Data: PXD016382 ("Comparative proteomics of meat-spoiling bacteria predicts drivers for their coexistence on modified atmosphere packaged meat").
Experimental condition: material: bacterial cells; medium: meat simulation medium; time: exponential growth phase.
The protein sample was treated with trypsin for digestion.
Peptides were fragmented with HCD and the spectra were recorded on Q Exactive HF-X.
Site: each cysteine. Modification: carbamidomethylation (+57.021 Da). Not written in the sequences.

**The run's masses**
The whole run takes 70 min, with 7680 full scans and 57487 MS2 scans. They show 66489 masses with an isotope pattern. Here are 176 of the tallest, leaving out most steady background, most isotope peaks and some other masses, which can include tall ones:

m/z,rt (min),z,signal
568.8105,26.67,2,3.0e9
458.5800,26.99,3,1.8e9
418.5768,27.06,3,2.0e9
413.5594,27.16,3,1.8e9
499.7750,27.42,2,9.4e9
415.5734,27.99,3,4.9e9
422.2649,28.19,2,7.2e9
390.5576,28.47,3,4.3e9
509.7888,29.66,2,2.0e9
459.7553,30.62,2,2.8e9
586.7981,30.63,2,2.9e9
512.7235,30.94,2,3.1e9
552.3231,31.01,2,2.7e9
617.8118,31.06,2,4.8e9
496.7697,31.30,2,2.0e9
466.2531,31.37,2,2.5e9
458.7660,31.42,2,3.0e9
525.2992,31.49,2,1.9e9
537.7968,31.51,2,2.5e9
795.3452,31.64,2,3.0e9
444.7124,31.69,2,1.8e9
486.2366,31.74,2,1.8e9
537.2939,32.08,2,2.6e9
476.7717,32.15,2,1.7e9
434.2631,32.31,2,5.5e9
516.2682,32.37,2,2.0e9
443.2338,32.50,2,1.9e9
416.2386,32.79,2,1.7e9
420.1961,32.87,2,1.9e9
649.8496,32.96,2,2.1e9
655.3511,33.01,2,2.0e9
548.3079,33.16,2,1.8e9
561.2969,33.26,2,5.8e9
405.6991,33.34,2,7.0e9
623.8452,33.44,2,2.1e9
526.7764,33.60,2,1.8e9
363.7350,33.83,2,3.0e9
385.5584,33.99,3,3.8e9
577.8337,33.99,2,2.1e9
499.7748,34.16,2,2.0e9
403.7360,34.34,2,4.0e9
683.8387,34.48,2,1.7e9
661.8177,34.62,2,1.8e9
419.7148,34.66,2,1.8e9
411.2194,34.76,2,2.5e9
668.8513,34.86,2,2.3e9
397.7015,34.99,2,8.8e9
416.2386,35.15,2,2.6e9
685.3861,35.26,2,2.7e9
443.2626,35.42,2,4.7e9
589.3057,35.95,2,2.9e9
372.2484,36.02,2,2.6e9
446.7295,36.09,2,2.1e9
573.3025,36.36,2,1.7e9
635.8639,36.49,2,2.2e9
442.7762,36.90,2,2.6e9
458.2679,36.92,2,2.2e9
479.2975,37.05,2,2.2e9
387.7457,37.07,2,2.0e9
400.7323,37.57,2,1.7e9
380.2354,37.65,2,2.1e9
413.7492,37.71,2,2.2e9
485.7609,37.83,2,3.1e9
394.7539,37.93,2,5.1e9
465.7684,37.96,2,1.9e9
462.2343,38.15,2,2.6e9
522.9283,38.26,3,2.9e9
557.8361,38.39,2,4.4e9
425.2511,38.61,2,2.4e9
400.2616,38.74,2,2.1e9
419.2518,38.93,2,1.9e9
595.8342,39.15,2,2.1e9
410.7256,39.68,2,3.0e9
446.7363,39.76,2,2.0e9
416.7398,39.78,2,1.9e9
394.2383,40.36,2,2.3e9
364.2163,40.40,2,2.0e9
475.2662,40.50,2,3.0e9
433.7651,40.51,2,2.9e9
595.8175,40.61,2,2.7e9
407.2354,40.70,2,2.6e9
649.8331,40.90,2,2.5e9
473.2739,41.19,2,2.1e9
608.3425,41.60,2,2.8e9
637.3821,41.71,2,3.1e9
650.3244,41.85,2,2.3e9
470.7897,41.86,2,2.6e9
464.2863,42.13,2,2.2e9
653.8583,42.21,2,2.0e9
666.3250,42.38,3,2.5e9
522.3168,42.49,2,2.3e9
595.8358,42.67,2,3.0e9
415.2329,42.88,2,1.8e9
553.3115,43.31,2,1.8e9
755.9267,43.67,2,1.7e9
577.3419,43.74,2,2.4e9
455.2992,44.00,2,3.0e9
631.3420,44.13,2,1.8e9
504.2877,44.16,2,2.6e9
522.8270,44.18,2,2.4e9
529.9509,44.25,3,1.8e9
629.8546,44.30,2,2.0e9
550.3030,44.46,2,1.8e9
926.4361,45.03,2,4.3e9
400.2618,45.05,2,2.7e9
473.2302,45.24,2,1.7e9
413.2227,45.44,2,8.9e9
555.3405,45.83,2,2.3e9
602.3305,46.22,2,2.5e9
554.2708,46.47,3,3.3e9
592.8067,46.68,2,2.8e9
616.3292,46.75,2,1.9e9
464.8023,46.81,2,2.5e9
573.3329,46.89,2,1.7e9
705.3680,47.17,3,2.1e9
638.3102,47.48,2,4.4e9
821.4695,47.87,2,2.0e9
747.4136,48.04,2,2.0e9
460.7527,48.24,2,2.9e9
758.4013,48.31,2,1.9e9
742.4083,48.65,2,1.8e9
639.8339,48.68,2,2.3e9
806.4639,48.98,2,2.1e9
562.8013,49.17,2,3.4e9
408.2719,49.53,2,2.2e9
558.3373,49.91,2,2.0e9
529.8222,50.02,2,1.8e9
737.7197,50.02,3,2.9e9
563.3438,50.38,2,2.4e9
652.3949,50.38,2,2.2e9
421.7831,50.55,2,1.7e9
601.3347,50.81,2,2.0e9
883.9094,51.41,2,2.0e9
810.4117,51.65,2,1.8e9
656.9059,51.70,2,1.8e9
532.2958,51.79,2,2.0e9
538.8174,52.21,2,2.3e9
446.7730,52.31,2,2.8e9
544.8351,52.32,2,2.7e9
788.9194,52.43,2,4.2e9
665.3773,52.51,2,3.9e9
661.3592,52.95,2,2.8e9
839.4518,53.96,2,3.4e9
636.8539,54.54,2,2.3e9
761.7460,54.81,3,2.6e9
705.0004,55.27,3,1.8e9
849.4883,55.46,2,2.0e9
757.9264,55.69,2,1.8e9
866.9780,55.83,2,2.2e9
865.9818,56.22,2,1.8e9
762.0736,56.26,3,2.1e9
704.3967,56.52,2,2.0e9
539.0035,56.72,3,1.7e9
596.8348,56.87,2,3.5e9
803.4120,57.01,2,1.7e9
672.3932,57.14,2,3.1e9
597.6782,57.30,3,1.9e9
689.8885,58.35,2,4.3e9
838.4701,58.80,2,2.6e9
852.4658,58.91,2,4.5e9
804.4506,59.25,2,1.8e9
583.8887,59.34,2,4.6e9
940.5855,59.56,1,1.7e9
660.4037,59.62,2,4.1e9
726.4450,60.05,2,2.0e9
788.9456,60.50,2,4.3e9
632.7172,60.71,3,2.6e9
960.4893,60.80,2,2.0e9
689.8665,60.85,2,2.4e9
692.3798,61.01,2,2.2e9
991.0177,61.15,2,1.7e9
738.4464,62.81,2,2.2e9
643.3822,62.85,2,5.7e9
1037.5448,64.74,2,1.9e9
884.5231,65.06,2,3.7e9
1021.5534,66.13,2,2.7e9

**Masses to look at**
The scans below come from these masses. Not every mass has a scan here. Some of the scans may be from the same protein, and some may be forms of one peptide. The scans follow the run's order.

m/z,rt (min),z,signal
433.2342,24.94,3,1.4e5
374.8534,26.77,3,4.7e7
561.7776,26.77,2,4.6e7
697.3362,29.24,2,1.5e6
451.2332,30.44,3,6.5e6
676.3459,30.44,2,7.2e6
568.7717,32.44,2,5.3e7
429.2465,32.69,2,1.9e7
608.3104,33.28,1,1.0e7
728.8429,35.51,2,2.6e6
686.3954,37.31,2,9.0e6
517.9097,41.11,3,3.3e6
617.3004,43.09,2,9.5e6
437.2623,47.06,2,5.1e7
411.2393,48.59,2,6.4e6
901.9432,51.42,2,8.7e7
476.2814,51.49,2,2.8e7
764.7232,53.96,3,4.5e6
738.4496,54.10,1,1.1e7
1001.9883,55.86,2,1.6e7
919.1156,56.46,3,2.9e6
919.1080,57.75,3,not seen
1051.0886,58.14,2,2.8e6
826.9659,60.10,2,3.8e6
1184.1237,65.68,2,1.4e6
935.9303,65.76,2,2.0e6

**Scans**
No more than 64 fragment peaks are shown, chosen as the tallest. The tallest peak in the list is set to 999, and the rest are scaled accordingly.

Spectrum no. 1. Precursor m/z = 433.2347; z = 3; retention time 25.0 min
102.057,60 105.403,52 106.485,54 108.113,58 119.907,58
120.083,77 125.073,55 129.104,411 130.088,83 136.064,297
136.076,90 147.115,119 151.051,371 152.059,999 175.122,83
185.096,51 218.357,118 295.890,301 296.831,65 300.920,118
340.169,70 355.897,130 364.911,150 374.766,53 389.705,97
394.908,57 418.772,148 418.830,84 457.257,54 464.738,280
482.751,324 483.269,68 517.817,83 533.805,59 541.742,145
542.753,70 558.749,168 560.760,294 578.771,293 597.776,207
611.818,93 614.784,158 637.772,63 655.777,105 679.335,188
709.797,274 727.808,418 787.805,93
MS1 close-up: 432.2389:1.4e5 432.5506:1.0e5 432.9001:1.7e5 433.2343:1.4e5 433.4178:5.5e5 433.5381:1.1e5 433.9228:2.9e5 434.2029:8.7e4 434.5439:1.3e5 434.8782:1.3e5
Matched peaks: no assignments
Peptide call: unassigned

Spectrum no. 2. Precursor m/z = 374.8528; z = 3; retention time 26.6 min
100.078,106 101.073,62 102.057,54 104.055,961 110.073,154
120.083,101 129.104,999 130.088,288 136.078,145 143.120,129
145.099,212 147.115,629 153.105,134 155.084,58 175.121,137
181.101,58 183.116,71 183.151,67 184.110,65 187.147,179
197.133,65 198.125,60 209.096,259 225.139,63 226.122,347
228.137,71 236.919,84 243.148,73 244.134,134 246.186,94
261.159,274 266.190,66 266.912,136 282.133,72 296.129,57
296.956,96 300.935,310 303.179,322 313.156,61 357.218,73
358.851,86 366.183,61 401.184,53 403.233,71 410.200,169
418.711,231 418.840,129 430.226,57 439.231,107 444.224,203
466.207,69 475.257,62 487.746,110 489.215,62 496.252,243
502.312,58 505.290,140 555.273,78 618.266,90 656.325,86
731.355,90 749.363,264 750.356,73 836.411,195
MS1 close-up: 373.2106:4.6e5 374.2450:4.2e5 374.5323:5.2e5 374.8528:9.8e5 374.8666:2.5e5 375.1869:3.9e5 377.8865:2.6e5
Matched peaks:
129.104: y(1)-18
104.055: M immonium
147.115: y(1)
130.088: y(1)-17
261.159: y(2)
749.363: y(6)
496.252: y(8)^2
505.290: y(4)
244.134: y(2)-17
487.746: y(8)-17^2
439.231: y(7)^2
618.266: b(5)
731.355: y(6)-18
357.218: y(3)-17
243.148: y(2)-18
489.215: b(4)
366.183: y(6)-18^2
430.226: y(7)-18^2
102.057: E immonium
Peptide call: MNKDEMLNK (0.99)

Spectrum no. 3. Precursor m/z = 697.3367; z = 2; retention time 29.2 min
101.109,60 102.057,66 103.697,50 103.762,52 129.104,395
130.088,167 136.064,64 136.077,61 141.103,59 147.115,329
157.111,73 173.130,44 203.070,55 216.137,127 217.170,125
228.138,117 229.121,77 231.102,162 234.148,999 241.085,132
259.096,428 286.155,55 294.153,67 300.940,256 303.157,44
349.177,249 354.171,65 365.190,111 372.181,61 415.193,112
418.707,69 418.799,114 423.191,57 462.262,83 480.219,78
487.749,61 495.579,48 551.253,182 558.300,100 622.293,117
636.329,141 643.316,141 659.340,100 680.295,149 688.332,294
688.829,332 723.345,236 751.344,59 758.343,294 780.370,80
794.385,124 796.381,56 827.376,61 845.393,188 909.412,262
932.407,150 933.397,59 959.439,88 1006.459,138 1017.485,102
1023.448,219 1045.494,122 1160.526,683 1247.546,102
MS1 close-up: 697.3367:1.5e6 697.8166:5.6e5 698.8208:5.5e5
Matched peaks:
234.148: y(2)
1160.526: b(10)
259.096: int EE
129.104: y(1)-18
688.829: prec-18^2 13C
147.115: y(1)
688.332: prec-18^2
758.343: b(6)
349.177: y(3)
130.088: y(1)-17
231.102: int EE-28
932.407: b(8)
636.329: y(6)
643.316: b(5)
241.085: int EE-18
216.137: y(2)-18
1045.494: b(9)
1247.546: b(11)
462.262: y(4)
229.121: int ID
102.057: E immonium
354.171: int EEI-18
372.181: int EEI
101.109: K immonium
423.191: b(7)^2
203.070: int DS
286.155: b(2)
Peptide call: REEIDDSSIDSK (0.99)

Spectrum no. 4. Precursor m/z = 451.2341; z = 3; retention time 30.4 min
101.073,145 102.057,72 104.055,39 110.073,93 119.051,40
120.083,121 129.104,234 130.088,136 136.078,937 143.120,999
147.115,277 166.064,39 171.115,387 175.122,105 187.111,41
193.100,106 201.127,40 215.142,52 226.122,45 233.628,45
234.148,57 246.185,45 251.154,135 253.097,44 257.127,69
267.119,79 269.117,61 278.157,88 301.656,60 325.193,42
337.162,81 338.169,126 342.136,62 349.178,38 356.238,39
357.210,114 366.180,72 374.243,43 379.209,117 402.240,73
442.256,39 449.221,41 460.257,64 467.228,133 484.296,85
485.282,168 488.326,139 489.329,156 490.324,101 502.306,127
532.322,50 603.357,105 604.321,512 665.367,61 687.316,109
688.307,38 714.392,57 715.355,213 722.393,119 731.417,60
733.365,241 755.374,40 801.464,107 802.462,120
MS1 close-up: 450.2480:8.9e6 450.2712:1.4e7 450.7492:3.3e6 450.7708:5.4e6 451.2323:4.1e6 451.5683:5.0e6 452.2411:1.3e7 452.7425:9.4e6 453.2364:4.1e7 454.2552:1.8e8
Matched peaks:
136.078: Y immonium
147.115: y(1)
129.104: y(1)-18
485.282: y(4)-17
101.073: Q immonium
130.088: y(1)-17
251.154: b(2)
467.228: b(4)
502.306: y(4)
722.393: y(6)
357.210: y(3)-17
687.316: b(6)
110.073: H immonium
484.296: y(4)-18
366.180: b(3)
665.367: y(5)
246.185: y(2)
374.243: y(3)
449.221: b(4)-18
Peptide call: LHDTYGYQQVK (0.99)

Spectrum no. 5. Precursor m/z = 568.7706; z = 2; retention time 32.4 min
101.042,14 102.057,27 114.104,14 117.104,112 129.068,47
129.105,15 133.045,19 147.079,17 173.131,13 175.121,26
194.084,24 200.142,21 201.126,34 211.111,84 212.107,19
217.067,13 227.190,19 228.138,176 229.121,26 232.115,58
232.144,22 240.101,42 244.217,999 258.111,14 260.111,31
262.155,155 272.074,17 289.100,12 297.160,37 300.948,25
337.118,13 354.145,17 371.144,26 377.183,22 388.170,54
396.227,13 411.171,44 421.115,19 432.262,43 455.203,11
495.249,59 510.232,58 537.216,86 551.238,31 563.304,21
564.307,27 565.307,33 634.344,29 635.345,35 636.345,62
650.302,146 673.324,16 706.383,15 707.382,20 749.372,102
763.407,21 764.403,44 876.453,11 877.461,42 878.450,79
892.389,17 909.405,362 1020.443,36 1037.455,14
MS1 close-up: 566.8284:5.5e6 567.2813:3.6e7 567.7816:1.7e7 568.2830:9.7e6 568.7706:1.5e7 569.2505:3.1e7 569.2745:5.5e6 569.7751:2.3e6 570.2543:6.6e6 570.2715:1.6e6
Matched peaks:
909.405: y(7)
228.138: b(2)
262.155: y(2)
650.302: y(5)
749.372: y(6)
537.216: y(4)
211.111: b(2)-17
510.232: y(8)-18^2
388.170: b(3)
1020.443: y(8)-17
371.144: b(3)-17
175.121: y(1)
377.183: y(3)
200.142: a(2)
133.045: C(cam) immonium
1037.455: y(8)
455.203: y(7)^2
Peptide call: VQCVLCDSR (0.99)
Further peaks fit a co-eluting peptide: EQNGAAMSLGR, charge 2, m/z 567.28; its peaks: y(2) 232.144, b(2) 258.111, y(4) 432.262, y(5) 563.304, y(6) 634.344, y(9) 876.453

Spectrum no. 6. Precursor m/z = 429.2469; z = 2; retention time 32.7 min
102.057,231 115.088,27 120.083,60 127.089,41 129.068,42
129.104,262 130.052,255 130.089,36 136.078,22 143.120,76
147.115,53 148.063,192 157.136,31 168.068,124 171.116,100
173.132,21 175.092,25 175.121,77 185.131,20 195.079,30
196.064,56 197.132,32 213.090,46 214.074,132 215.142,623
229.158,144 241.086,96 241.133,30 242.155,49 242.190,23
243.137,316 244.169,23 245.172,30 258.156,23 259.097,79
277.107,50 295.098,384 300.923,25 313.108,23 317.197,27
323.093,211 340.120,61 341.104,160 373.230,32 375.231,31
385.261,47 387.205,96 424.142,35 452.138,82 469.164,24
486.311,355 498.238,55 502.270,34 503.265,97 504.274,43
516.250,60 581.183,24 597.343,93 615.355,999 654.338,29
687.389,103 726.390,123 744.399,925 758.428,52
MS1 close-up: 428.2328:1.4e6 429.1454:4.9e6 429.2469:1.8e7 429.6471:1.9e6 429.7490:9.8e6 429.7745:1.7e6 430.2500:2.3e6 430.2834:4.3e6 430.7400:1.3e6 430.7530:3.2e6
Matched peaks: no assignments
Peptide call: not identified

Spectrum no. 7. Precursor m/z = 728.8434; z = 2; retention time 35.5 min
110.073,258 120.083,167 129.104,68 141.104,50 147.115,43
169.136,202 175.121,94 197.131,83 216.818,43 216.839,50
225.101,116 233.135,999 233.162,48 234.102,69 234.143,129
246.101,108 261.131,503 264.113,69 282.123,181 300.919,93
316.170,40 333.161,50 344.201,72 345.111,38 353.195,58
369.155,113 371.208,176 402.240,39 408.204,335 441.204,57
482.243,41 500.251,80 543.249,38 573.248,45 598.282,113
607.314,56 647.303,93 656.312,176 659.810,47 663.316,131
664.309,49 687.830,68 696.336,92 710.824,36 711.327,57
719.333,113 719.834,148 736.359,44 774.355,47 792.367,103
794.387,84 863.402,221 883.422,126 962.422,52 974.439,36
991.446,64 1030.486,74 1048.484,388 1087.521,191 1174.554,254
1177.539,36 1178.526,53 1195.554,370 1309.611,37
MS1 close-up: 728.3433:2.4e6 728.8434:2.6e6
Matched peaks:
233.135: a(2)
261.131: b(2)
1048.484: y(9)
1195.554: y(10)
408.204: b(3)
110.073: H immonium
863.402: y(7)
371.208: y(3)
120.083: F immonium
719.834: prec-17^2
663.316: y(5)
225.101: int HS
598.282: y(10)^2
719.333: prec-18^2
792.367: y(6)
647.303: b(6)-17
197.131: b(2)-64
500.251: y(4)
1030.486: y(9)-18
344.201: b(3)-64
129.104: y(1)-18
991.446: y(8)
353.195: y(3)-18
1178.526: y(10)-17
333.161: int FGQ
774.355: y(6)-18
147.115: y(1)
482.243: y(4)-18
1177.539: y(10)-18
974.439: y(8)-17
Peptide call: M(ox)LFGQAEYEHSK isolated at M+1 (0.99)

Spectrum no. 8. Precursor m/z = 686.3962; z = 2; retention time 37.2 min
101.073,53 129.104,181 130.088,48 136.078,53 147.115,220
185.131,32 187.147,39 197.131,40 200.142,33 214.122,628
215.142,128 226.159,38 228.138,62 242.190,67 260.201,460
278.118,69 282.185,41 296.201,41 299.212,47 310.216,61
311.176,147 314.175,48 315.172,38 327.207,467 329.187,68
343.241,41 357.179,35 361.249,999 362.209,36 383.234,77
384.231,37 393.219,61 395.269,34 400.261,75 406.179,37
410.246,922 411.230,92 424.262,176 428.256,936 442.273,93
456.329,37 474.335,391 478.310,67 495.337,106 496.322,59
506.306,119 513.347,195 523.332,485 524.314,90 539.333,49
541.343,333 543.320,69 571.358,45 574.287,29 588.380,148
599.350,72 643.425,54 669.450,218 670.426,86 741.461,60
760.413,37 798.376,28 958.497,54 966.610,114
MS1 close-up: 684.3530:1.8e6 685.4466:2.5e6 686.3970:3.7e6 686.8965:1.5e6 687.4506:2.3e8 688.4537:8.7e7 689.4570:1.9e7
Matched peaks:
260.201: y(2)
147.115: y(1)
129.104: y(1)-18
966.610: y(9)
278.118: b(2)
242.190: y(2)-18
741.461: y(7)
136.078: Y immonium
101.073: Q immonium
130.088: y(1)-17
406.179: b(3)
Peptide call: YNQPKPEIAALK (0.90)

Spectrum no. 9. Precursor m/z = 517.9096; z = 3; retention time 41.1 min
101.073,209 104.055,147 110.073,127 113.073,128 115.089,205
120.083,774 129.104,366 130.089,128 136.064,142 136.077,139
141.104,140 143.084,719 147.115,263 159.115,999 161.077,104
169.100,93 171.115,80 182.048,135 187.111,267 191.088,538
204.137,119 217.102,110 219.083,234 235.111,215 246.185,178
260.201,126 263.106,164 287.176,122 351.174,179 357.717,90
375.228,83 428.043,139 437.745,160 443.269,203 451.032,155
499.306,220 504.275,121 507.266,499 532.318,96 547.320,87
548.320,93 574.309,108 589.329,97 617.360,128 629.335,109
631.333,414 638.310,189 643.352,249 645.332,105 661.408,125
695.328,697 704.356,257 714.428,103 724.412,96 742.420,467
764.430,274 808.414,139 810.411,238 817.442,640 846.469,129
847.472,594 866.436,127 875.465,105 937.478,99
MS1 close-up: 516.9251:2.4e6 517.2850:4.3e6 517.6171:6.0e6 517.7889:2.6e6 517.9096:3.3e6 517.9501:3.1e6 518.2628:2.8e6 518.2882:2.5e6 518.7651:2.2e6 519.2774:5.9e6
Matched peaks:
120.083: F immonium
499.306: y(4)
104.055: M immonium
136.077: Y immonium
110.073: H immonium
Peptide call: DM(ox)FDVYHEPINR (0.60)

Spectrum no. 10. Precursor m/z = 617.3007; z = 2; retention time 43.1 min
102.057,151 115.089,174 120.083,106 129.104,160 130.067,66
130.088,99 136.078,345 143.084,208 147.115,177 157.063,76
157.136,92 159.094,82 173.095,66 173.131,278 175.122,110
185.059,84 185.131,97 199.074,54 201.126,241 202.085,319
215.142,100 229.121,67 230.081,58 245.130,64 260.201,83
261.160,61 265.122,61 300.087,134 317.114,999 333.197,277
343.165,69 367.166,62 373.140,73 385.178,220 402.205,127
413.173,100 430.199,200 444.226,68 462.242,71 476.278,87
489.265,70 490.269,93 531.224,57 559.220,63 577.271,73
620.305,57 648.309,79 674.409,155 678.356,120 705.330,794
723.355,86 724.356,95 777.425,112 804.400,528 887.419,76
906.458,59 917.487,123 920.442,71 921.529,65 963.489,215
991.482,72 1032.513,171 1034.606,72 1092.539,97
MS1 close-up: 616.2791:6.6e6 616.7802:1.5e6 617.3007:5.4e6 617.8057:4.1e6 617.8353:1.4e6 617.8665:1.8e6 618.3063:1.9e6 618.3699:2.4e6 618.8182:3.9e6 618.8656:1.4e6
Matched peaks:
317.114: b(3)
705.330: y(6)
804.400: y(7)
202.085: b(2)
333.197: y(2)
201.126: int DL-28
430.199: b(4)
147.115: y(1)
1032.513: y(9)
129.104: y(1)-18
102.057: E immonium
300.087: b(3)-17
402.205: a(4)
917.487: y(8)
413.173: b(4)-17
130.088: y(1)-17
185.059: b(2)-17
159.094: W immonium
648.309: y(5)
577.271: y(4)
373.140: int GADE
462.242: y(3)
343.165: int NDL
444.226: y(3)-18
229.121: int DL
230.081: int ND
Peptide call: SNDLVGADEWK (0.99)

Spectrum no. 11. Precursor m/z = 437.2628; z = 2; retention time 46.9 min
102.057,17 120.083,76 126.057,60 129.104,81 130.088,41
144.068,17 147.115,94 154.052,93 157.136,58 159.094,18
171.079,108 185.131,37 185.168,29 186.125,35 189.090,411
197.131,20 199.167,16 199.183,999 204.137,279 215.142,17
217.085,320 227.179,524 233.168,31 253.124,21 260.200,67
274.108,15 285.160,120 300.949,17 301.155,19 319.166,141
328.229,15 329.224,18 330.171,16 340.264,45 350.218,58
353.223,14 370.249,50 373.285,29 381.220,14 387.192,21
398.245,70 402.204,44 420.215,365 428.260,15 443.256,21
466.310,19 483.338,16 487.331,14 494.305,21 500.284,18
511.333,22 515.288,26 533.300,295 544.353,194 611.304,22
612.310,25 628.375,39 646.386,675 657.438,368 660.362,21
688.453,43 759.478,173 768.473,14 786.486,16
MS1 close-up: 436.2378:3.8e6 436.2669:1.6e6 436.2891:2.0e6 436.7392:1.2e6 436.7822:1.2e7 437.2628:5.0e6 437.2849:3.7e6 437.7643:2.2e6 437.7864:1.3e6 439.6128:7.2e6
Matched peaks:
189.090: a(2)
657.438: y(6)
217.085: b(2)
544.353: y(5)
285.160: int LGN
147.115: y(1)
129.104: y(1)-18
398.245: int LGNL
260.200: y(2)
130.088: y(1)-17
373.285: y(3)
387.192: b(4)
329.224: y(6)^2
102.057: E immonium
330.171: b(3)
786.486: y(7)
428.260: prec-18^2
487.331: y(4)
768.473: y(7)-18
Peptide call: SELGNLLK (0.99)

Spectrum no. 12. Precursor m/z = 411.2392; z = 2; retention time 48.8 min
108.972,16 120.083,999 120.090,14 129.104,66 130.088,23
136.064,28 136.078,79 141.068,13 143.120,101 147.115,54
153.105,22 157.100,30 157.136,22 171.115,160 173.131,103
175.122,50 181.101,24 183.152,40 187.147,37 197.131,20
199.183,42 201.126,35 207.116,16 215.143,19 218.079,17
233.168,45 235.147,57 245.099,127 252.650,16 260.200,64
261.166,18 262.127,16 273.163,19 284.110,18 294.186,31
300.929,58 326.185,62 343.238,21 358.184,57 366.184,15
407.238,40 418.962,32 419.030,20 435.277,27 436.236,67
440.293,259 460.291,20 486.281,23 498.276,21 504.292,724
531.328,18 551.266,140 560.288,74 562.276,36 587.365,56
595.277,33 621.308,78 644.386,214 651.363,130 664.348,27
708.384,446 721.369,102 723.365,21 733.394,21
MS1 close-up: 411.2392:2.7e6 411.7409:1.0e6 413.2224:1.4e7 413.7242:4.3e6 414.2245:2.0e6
Matched peaks:
120.083: F immonium
504.292: y(4)
708.384: y(6)
440.293: y(4)-64
644.386: y(6)-64
171.115: b(2)
651.363: y(5)
245.099: int PM(ox)
143.120: a(2)
129.104: y(1)-18
260.200: y(2)
326.185: y(5)^2
358.184: int PM(ox)L
587.365: y(5)-64
147.115: y(1)
407.238: y(3)
562.276: b(5)
294.186: y(5)-64^2
486.281: y(4)-18
130.088: y(1)-17
153.105: b(2)-18
343.238: y(3)-64
498.276: b(5)-64
252.650: y(4)^2
Peptide call: LGFPM(ox)LK (0.99)

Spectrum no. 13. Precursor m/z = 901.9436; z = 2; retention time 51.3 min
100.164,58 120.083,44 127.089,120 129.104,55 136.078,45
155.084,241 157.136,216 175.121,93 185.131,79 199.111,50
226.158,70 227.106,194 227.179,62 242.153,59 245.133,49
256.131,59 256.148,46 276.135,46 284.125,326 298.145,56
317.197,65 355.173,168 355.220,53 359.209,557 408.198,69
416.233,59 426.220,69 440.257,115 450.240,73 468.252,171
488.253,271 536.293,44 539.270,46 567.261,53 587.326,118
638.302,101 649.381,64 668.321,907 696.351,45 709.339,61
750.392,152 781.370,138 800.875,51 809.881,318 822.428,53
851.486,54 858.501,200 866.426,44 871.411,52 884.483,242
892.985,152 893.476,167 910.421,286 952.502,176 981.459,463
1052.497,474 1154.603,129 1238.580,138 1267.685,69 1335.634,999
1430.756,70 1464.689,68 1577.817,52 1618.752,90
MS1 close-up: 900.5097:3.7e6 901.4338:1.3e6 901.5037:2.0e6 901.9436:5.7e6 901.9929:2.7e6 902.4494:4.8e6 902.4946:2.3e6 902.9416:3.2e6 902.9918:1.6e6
Matched peaks:
1335.634: y(11)
668.321: y(11)^2
359.209: y(3)
1052.497: y(9)
981.459: y(8)
809.881: y(14)^2
910.421: y(7)
488.253: y(4)
155.084: int GP
157.136: a(2)
227.106: int PE
468.252: b(5)
750.392: y(6)
781.370: y(13)^2
1238.580: y(10)
127.089: int GP-28
587.326: y(5)
440.257: a(5)
175.121: y(1)
1618.752: y(14)
185.131: b(2)
450.240: b(5)-18
426.220: int PWAA
1464.689: y(12)
242.153: b(3)
822.428: b(8)
800.875: y(14)-18^2
199.111: int PE-28
136.078: Y immonium
866.426: y(15)^2
Peptide call: AIGPEPWAACYVEPSR (0.99)
Further peaks fit a co-eluting peptide: KPFYLTTPIYYPSGR, charge 2, m/z 901.99; its peaks: b(2) 226.158, y(4) 416.233, b(4) 536.293, b(5) 649.381, y(8) 952.502, y(10) 1154.603, y(11) 1267.685, y(12) 1430.756, y(13) 1577.817

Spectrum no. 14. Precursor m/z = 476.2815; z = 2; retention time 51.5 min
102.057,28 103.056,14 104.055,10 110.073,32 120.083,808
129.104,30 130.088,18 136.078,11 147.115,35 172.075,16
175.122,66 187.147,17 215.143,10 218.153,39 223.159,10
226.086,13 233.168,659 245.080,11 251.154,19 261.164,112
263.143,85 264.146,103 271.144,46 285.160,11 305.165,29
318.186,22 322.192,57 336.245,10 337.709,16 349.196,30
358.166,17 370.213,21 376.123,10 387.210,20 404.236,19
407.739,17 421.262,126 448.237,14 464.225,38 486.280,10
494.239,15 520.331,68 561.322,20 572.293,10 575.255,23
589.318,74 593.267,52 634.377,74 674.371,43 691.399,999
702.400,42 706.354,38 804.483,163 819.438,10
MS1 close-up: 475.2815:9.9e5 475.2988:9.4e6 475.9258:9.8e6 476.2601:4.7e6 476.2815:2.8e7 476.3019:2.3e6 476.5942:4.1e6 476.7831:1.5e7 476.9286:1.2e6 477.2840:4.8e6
Matched peaks:
691.399: y(6)
120.083: F immonium
233.168: a(2)
804.483: y(7)
421.262: y(3)
261.164: b(2)
634.377: y(5)
520.331: y(4)
175.122: y(1)
322.192: y(2)
271.144: int GNV
674.371: y(6)-17
305.165: y(2)-17
318.186: b(3)
370.213: int GNVV
404.236: y(3)-17
172.075: int GN
285.160: int LGN
Peptide call: FLGNVVFR (0.99)
Further peaks fit a co-eluting peptide: ENIHIILEDMAK, charge 3, m/z 475.93; its peaks: y(1) 147.115, y(2) 218.153, y(3) 349.196, y(4) 464.225, y(5) 593.267, y(6) 706.354, y(7) 819.438

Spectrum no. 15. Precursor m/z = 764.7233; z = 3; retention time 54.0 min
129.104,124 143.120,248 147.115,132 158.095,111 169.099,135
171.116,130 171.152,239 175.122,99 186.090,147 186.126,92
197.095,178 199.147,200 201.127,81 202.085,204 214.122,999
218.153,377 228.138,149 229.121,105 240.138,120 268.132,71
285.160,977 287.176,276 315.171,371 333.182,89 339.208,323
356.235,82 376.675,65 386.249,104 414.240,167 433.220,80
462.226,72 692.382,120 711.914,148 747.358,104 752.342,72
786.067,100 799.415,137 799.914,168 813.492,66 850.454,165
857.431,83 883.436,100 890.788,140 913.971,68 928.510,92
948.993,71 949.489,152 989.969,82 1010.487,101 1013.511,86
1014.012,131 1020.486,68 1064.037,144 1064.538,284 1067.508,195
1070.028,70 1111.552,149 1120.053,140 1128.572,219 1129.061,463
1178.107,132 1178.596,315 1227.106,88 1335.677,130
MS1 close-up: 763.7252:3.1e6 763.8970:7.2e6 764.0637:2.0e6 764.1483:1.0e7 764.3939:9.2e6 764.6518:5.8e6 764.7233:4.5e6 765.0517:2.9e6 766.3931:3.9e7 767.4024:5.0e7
Matched peaks:
1067.508: y(10)
850.454: y(8)
1111.552: b(10)
692.382: y(6)
158.095: y(1)-17
1010.487: y(9)
883.436: b(8)
175.122: y(1)
433.220: b(8)-18^2
752.342: b(7)-18
376.675: b(7)-18^2
Peptide call: HTQSQSTLLDLGCGTGEFALR isolated at M+1 (0.90)

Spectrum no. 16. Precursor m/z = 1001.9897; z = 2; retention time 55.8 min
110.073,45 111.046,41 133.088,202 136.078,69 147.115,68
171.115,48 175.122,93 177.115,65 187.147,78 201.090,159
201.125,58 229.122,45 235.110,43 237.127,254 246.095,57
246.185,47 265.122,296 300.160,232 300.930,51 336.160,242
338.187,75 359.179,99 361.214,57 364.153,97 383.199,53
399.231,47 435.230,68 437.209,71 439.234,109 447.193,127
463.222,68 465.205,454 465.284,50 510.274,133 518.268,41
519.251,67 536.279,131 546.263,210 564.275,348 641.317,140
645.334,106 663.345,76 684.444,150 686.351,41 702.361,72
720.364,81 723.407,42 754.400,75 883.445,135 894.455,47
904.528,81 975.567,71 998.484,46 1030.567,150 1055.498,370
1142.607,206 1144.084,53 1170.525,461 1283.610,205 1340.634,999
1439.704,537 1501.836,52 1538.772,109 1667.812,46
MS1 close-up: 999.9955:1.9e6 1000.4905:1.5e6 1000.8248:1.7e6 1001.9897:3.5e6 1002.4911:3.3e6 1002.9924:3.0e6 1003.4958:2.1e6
Matched peaks:
1340.634: y(12)
1439.704: y(13)
1170.525: y(10)
465.205: b(4)
1055.498: y(9)
564.275: b(5)
265.122: b(2)
237.127: a(2)
336.160: b(3)
300.160: int AEV
546.263: b(5)-18
1283.610: y(11)
201.090: int AE
641.317: y(5)
883.445: y(7)
510.274: y(4)
536.279: a(5)
447.193: b(4)-18
439.234: y(3)
1538.772: y(14)
645.334: b(6)-18
364.153: int YAE
175.122: y(1)
720.364: b(7)
663.345: b(6)
754.400: y(6)
338.187: y(2)
702.361: b(7)-18
437.209: a(4)
136.078: Y immonium
463.222: int YAEV
519.251: y(9)-18^2
201.125: int EV-28
171.115: int GL
399.231: int AEVV
998.484: y(8)
1667.812: y(15)
229.122: int EV
235.110: int YA
Peptide call: TYAEVVGLDGDEIMATYR (0.99)

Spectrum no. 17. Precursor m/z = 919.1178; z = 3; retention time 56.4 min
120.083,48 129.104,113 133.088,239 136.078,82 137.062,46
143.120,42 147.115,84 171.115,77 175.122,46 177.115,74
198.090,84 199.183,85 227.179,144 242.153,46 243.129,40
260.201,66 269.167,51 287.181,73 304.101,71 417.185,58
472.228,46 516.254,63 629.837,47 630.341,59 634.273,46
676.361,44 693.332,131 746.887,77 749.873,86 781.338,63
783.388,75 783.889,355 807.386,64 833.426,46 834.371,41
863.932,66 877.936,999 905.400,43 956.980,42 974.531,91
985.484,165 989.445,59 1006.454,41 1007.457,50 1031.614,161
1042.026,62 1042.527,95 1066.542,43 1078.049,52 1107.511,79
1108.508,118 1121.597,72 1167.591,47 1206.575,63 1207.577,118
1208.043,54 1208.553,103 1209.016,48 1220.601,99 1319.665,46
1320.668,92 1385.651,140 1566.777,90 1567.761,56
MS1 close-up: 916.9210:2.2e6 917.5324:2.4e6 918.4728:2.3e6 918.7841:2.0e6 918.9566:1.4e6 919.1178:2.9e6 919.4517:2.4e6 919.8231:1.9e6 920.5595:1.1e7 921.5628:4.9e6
Matched peaks: no assignments
Peptide call: no reliable match

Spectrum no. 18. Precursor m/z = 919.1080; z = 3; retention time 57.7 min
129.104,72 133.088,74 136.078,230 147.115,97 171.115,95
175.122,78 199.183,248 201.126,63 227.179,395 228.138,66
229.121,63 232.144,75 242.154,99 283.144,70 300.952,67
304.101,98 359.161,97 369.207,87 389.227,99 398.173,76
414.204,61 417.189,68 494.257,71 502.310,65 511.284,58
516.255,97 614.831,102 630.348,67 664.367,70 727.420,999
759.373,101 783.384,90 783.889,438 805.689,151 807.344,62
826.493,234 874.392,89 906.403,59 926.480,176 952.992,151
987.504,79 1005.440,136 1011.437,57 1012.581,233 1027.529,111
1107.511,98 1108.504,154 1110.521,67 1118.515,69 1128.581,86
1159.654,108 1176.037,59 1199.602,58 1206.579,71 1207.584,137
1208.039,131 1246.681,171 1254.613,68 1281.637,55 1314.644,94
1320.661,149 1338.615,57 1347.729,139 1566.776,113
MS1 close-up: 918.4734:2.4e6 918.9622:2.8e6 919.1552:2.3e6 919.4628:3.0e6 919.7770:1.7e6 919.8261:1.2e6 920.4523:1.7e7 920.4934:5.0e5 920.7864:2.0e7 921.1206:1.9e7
Matched peaks:
227.179: b(2)
199.183: a(2)
136.078: Y immonium
805.689: y(22)^3
1005.440: y(9)
1208.039: y(22)^2
759.373: y(7)
874.392: y(8)
369.207: y(3)
175.122: y(1)
232.144: y(2)
494.257: y(5)-17
1118.515: y(10)
1176.037: y(22)-64^2
511.284: y(5)
1338.615: y(12)
Peptide call: LILPGQDAEANMYGYLMDTM(ox)AAHGR isolated at M+1 (0.90)

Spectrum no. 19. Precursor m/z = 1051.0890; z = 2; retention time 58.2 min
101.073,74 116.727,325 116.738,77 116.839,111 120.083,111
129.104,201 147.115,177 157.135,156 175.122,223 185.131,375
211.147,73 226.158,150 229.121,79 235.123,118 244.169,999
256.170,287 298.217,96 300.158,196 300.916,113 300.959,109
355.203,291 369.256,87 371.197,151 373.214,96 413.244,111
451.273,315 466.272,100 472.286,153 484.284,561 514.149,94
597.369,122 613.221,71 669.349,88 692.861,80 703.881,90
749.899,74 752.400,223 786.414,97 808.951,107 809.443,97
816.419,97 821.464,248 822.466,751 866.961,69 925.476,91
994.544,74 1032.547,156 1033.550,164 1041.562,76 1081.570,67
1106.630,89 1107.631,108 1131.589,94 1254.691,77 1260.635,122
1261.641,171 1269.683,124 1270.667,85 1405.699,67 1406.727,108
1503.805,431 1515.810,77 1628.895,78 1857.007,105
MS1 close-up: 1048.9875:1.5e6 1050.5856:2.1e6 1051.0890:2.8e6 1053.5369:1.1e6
Matched peaks:
244.169: y(2)
484.284: b(5)
1503.805: y(13)
185.131: b(2)
355.203: y(3)-18
256.170: b(3)
752.400: y(13)^2
129.104: y(1)-18
300.158: int ALD
147.115: y(1)
157.135: a(2)
472.286: y(4)
226.158: y(2)-18
1269.683: y(11)
597.369: b(6)
235.123: int PH
413.244: int LALD
1107.631: y(10) 13C
808.951: y(14)^2
1857.007: b(17)
466.272: b(5)-18
298.217: int LAL
373.214: y(3)
703.881: y(12)^2
1106.630: y(10)
369.256: b(4)
692.861: b(13)-18^2
229.121: int LD
1628.895: b(15)
1515.810: b(14)
994.544: b(9)
211.147: int LP
1081.570: b(10)
Peptide call: ALALDLPHYSAYSLIVEPK isolated at M+1 (0.99)

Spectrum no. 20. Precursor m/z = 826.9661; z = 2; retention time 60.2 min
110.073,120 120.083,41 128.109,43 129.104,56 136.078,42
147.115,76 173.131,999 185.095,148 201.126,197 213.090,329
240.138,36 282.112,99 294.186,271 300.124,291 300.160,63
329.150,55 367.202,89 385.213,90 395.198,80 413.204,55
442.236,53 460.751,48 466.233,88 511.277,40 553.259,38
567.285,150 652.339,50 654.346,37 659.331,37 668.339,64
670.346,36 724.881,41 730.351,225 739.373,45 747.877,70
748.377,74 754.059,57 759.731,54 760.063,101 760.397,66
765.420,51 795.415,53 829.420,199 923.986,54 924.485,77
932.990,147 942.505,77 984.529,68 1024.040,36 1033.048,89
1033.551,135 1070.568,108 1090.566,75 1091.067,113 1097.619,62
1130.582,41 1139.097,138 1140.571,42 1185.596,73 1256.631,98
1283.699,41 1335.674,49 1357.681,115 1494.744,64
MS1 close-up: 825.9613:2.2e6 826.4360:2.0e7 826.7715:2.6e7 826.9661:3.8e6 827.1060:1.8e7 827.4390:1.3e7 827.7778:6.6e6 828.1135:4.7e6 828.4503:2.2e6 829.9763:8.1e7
Matched peaks: no assignments
Peptide call: unassigned

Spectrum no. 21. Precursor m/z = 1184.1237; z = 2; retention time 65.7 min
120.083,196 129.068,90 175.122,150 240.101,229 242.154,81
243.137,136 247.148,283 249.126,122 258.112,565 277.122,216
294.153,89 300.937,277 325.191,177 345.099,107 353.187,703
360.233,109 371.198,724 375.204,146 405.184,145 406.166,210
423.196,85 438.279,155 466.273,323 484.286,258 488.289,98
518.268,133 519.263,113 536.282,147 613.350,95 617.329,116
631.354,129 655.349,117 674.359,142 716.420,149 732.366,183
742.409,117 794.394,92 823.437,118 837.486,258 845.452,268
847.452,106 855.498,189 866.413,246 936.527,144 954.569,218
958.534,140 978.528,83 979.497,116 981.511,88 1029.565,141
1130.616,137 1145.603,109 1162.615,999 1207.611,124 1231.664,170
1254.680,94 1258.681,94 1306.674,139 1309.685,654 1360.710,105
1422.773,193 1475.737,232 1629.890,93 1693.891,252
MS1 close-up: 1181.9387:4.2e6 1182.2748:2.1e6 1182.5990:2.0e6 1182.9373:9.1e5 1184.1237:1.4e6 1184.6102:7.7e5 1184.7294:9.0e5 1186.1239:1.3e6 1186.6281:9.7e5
Matched peaks:
247.148: b(2)
1693.891: y(14)
277.122: y(2)-17
406.166: y(3)-17
120.083: F immonium
536.282: y(4)
405.184: y(3)-18
674.359: b(6)
518.268: y(4)-18
631.354: y(5)-18
360.233: b(3)
847.452: y(14)^2
1254.680: y(10)
1629.890: y(14)-64
294.153: y(2)
423.196: y(3)
978.528: y(8)
Peptide call: VFLEGQPVDQYIDTLLLEM(ox)K (0.90)
Further peaks fit a co-eluting peptide: ALGFSTDQEIVDLIGDNEYLR, charge 2, m/z 1184.61; its peaks: y(1) 175.122, b(3) 242.154, y(7) 866.413, y(8) 979.497, y(10) 1207.611, y(11) 1306.674

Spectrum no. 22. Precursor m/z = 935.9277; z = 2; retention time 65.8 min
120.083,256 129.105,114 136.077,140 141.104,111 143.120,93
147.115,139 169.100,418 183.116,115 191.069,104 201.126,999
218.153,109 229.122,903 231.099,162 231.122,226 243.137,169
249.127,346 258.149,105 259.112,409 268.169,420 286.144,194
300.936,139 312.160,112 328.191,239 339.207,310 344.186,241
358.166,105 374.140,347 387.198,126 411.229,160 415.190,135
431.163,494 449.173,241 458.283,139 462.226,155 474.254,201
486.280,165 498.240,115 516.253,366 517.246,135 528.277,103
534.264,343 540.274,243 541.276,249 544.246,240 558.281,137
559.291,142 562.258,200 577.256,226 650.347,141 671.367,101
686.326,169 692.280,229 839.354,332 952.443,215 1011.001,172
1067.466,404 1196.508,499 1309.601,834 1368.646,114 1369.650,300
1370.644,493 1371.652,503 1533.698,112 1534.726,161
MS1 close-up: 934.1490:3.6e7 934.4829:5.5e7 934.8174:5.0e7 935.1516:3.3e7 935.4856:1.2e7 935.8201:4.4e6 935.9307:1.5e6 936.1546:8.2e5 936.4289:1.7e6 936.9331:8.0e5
Matched peaks:
201.126: y(2)-17
229.122: int DL
1309.601: y(11)
1196.508: y(10)
431.163: b(4)-18
259.112: b(2)-18
1067.466: y(9)
374.140: b(3)-18
249.127: a(2)
534.264: a(5)
839.354: y(7)
120.083: F immonium
449.173: b(4)
544.246: b(5)-18
692.280: y(6)
577.256: y(5)
952.443: y(8)
562.258: b(5)
286.144: int DGI
243.137: int LE
462.226: y(4)
147.115: y(1)
129.105: y(1)-18
218.153: y(2)
358.166: int LED
Peptide call: EFDGILEDLFDDDEAK (0.99)

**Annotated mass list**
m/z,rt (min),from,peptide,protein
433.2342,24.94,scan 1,unknown,-
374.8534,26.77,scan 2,MNKDEMLNK,Isoleucyl-tRNA synthetase (A0A291KEF0)
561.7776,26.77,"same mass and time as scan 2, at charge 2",MNKDEMLNK,Isoleucyl-tRNA synthetase (A0A291KEF0)
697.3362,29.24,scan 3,REEIDDSSIDSK,DUF2197 domain-containing protein (A0A291KDZ4)
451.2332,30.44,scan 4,LHDTYGYQQVK,DUF1033 domain-containing protein (A0A1D2LCZ6)
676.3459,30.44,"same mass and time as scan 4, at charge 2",LHDTYGYQQVK,DUF1033 domain-containing protein (A0A1D2LCZ6)
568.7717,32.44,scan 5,VQCVLCDSR,DUF2197 domain-containing protein (A0A291KDZ4)
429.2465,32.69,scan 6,unknown,-
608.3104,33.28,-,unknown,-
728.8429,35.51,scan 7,M(ox)LFGQAEYEHSK isolated at M+1,glyQ
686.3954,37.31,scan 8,YNQPKPEIAALK,Uncharacterized protein (A0A1D2LHG5)
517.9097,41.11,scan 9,DM(ox)FDVYHEPINR (uncertain),"hemN, if the peptide is right"
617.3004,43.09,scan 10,SNDLVGADEWK,Uncharacterized protein (A0A1D2LHG5)
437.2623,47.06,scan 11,SELGNLLK,Cell shape determination factor (A0A2X0QLB5)
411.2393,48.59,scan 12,LGFPM(ox)LK,glyQ
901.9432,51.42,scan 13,AIGPEPWAACYVEPSR,glyQ
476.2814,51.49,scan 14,FLGNVVFR,hemN
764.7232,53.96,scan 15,HTQSQSTLLDLGCGTGEFALR isolated at M+1,yqeM
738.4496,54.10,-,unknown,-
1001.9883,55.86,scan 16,TYAEVVGLDGDEIMATYR,Cell shape determination factor (A0A2X0QLB5)
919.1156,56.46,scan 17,unknown,-
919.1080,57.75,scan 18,LILPGQDAEANMYGYLMDTM(ox)AAHGR isolated at M+1,hemN
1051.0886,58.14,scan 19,ALALDLPHYSAYSLIVEPK isolated at M+1,hemN
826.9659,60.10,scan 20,unknown,-
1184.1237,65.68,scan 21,VFLEGQPVDQYIDTLLLEM(ox)K,hemN
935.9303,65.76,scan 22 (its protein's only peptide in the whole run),EFDGILEDLFDDDEAK,KAP NTPase domain-containing protein (A0A291BZV5) (rests on one peptide)

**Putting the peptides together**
- Scans 3 and 5: 2 peptides of DUF2197 domain-containing protein (CNY62_02300, A0A291KDZ4). These scans cover residues 9-28 of its 73 residues.
- Scans 7, 12 and 13: 3 peptides of Glycine--tRNA ligase alpha subunit (glyQ, A0A1D2K7X4). These scans cover residues 42-57, 187-198 and 282-288 of its 291 residues.
- Scans 8 and 10: 2 peptides of Uncharacterized protein (BTBSAS_80039, A0A1D2LHG5). These scans cover residues 35-45 and 181-192 of its 209 residues.
- Scans 11 and 16: 2 peptides of Cell shape determination factor (BTBSAS_30149, A0A2X0QLB5). These scans cover residues 2-9 and 56-73 of its 290 residues.
- Scans 14, 18, 19 and 21: 4 peptides of Heme chaperone HemW (hemN, A0A1D2LDX4). These scans cover residues 23-42, 178-196, 208-232 and 366-373 of its 379 residues. Scan 9 may belong here too.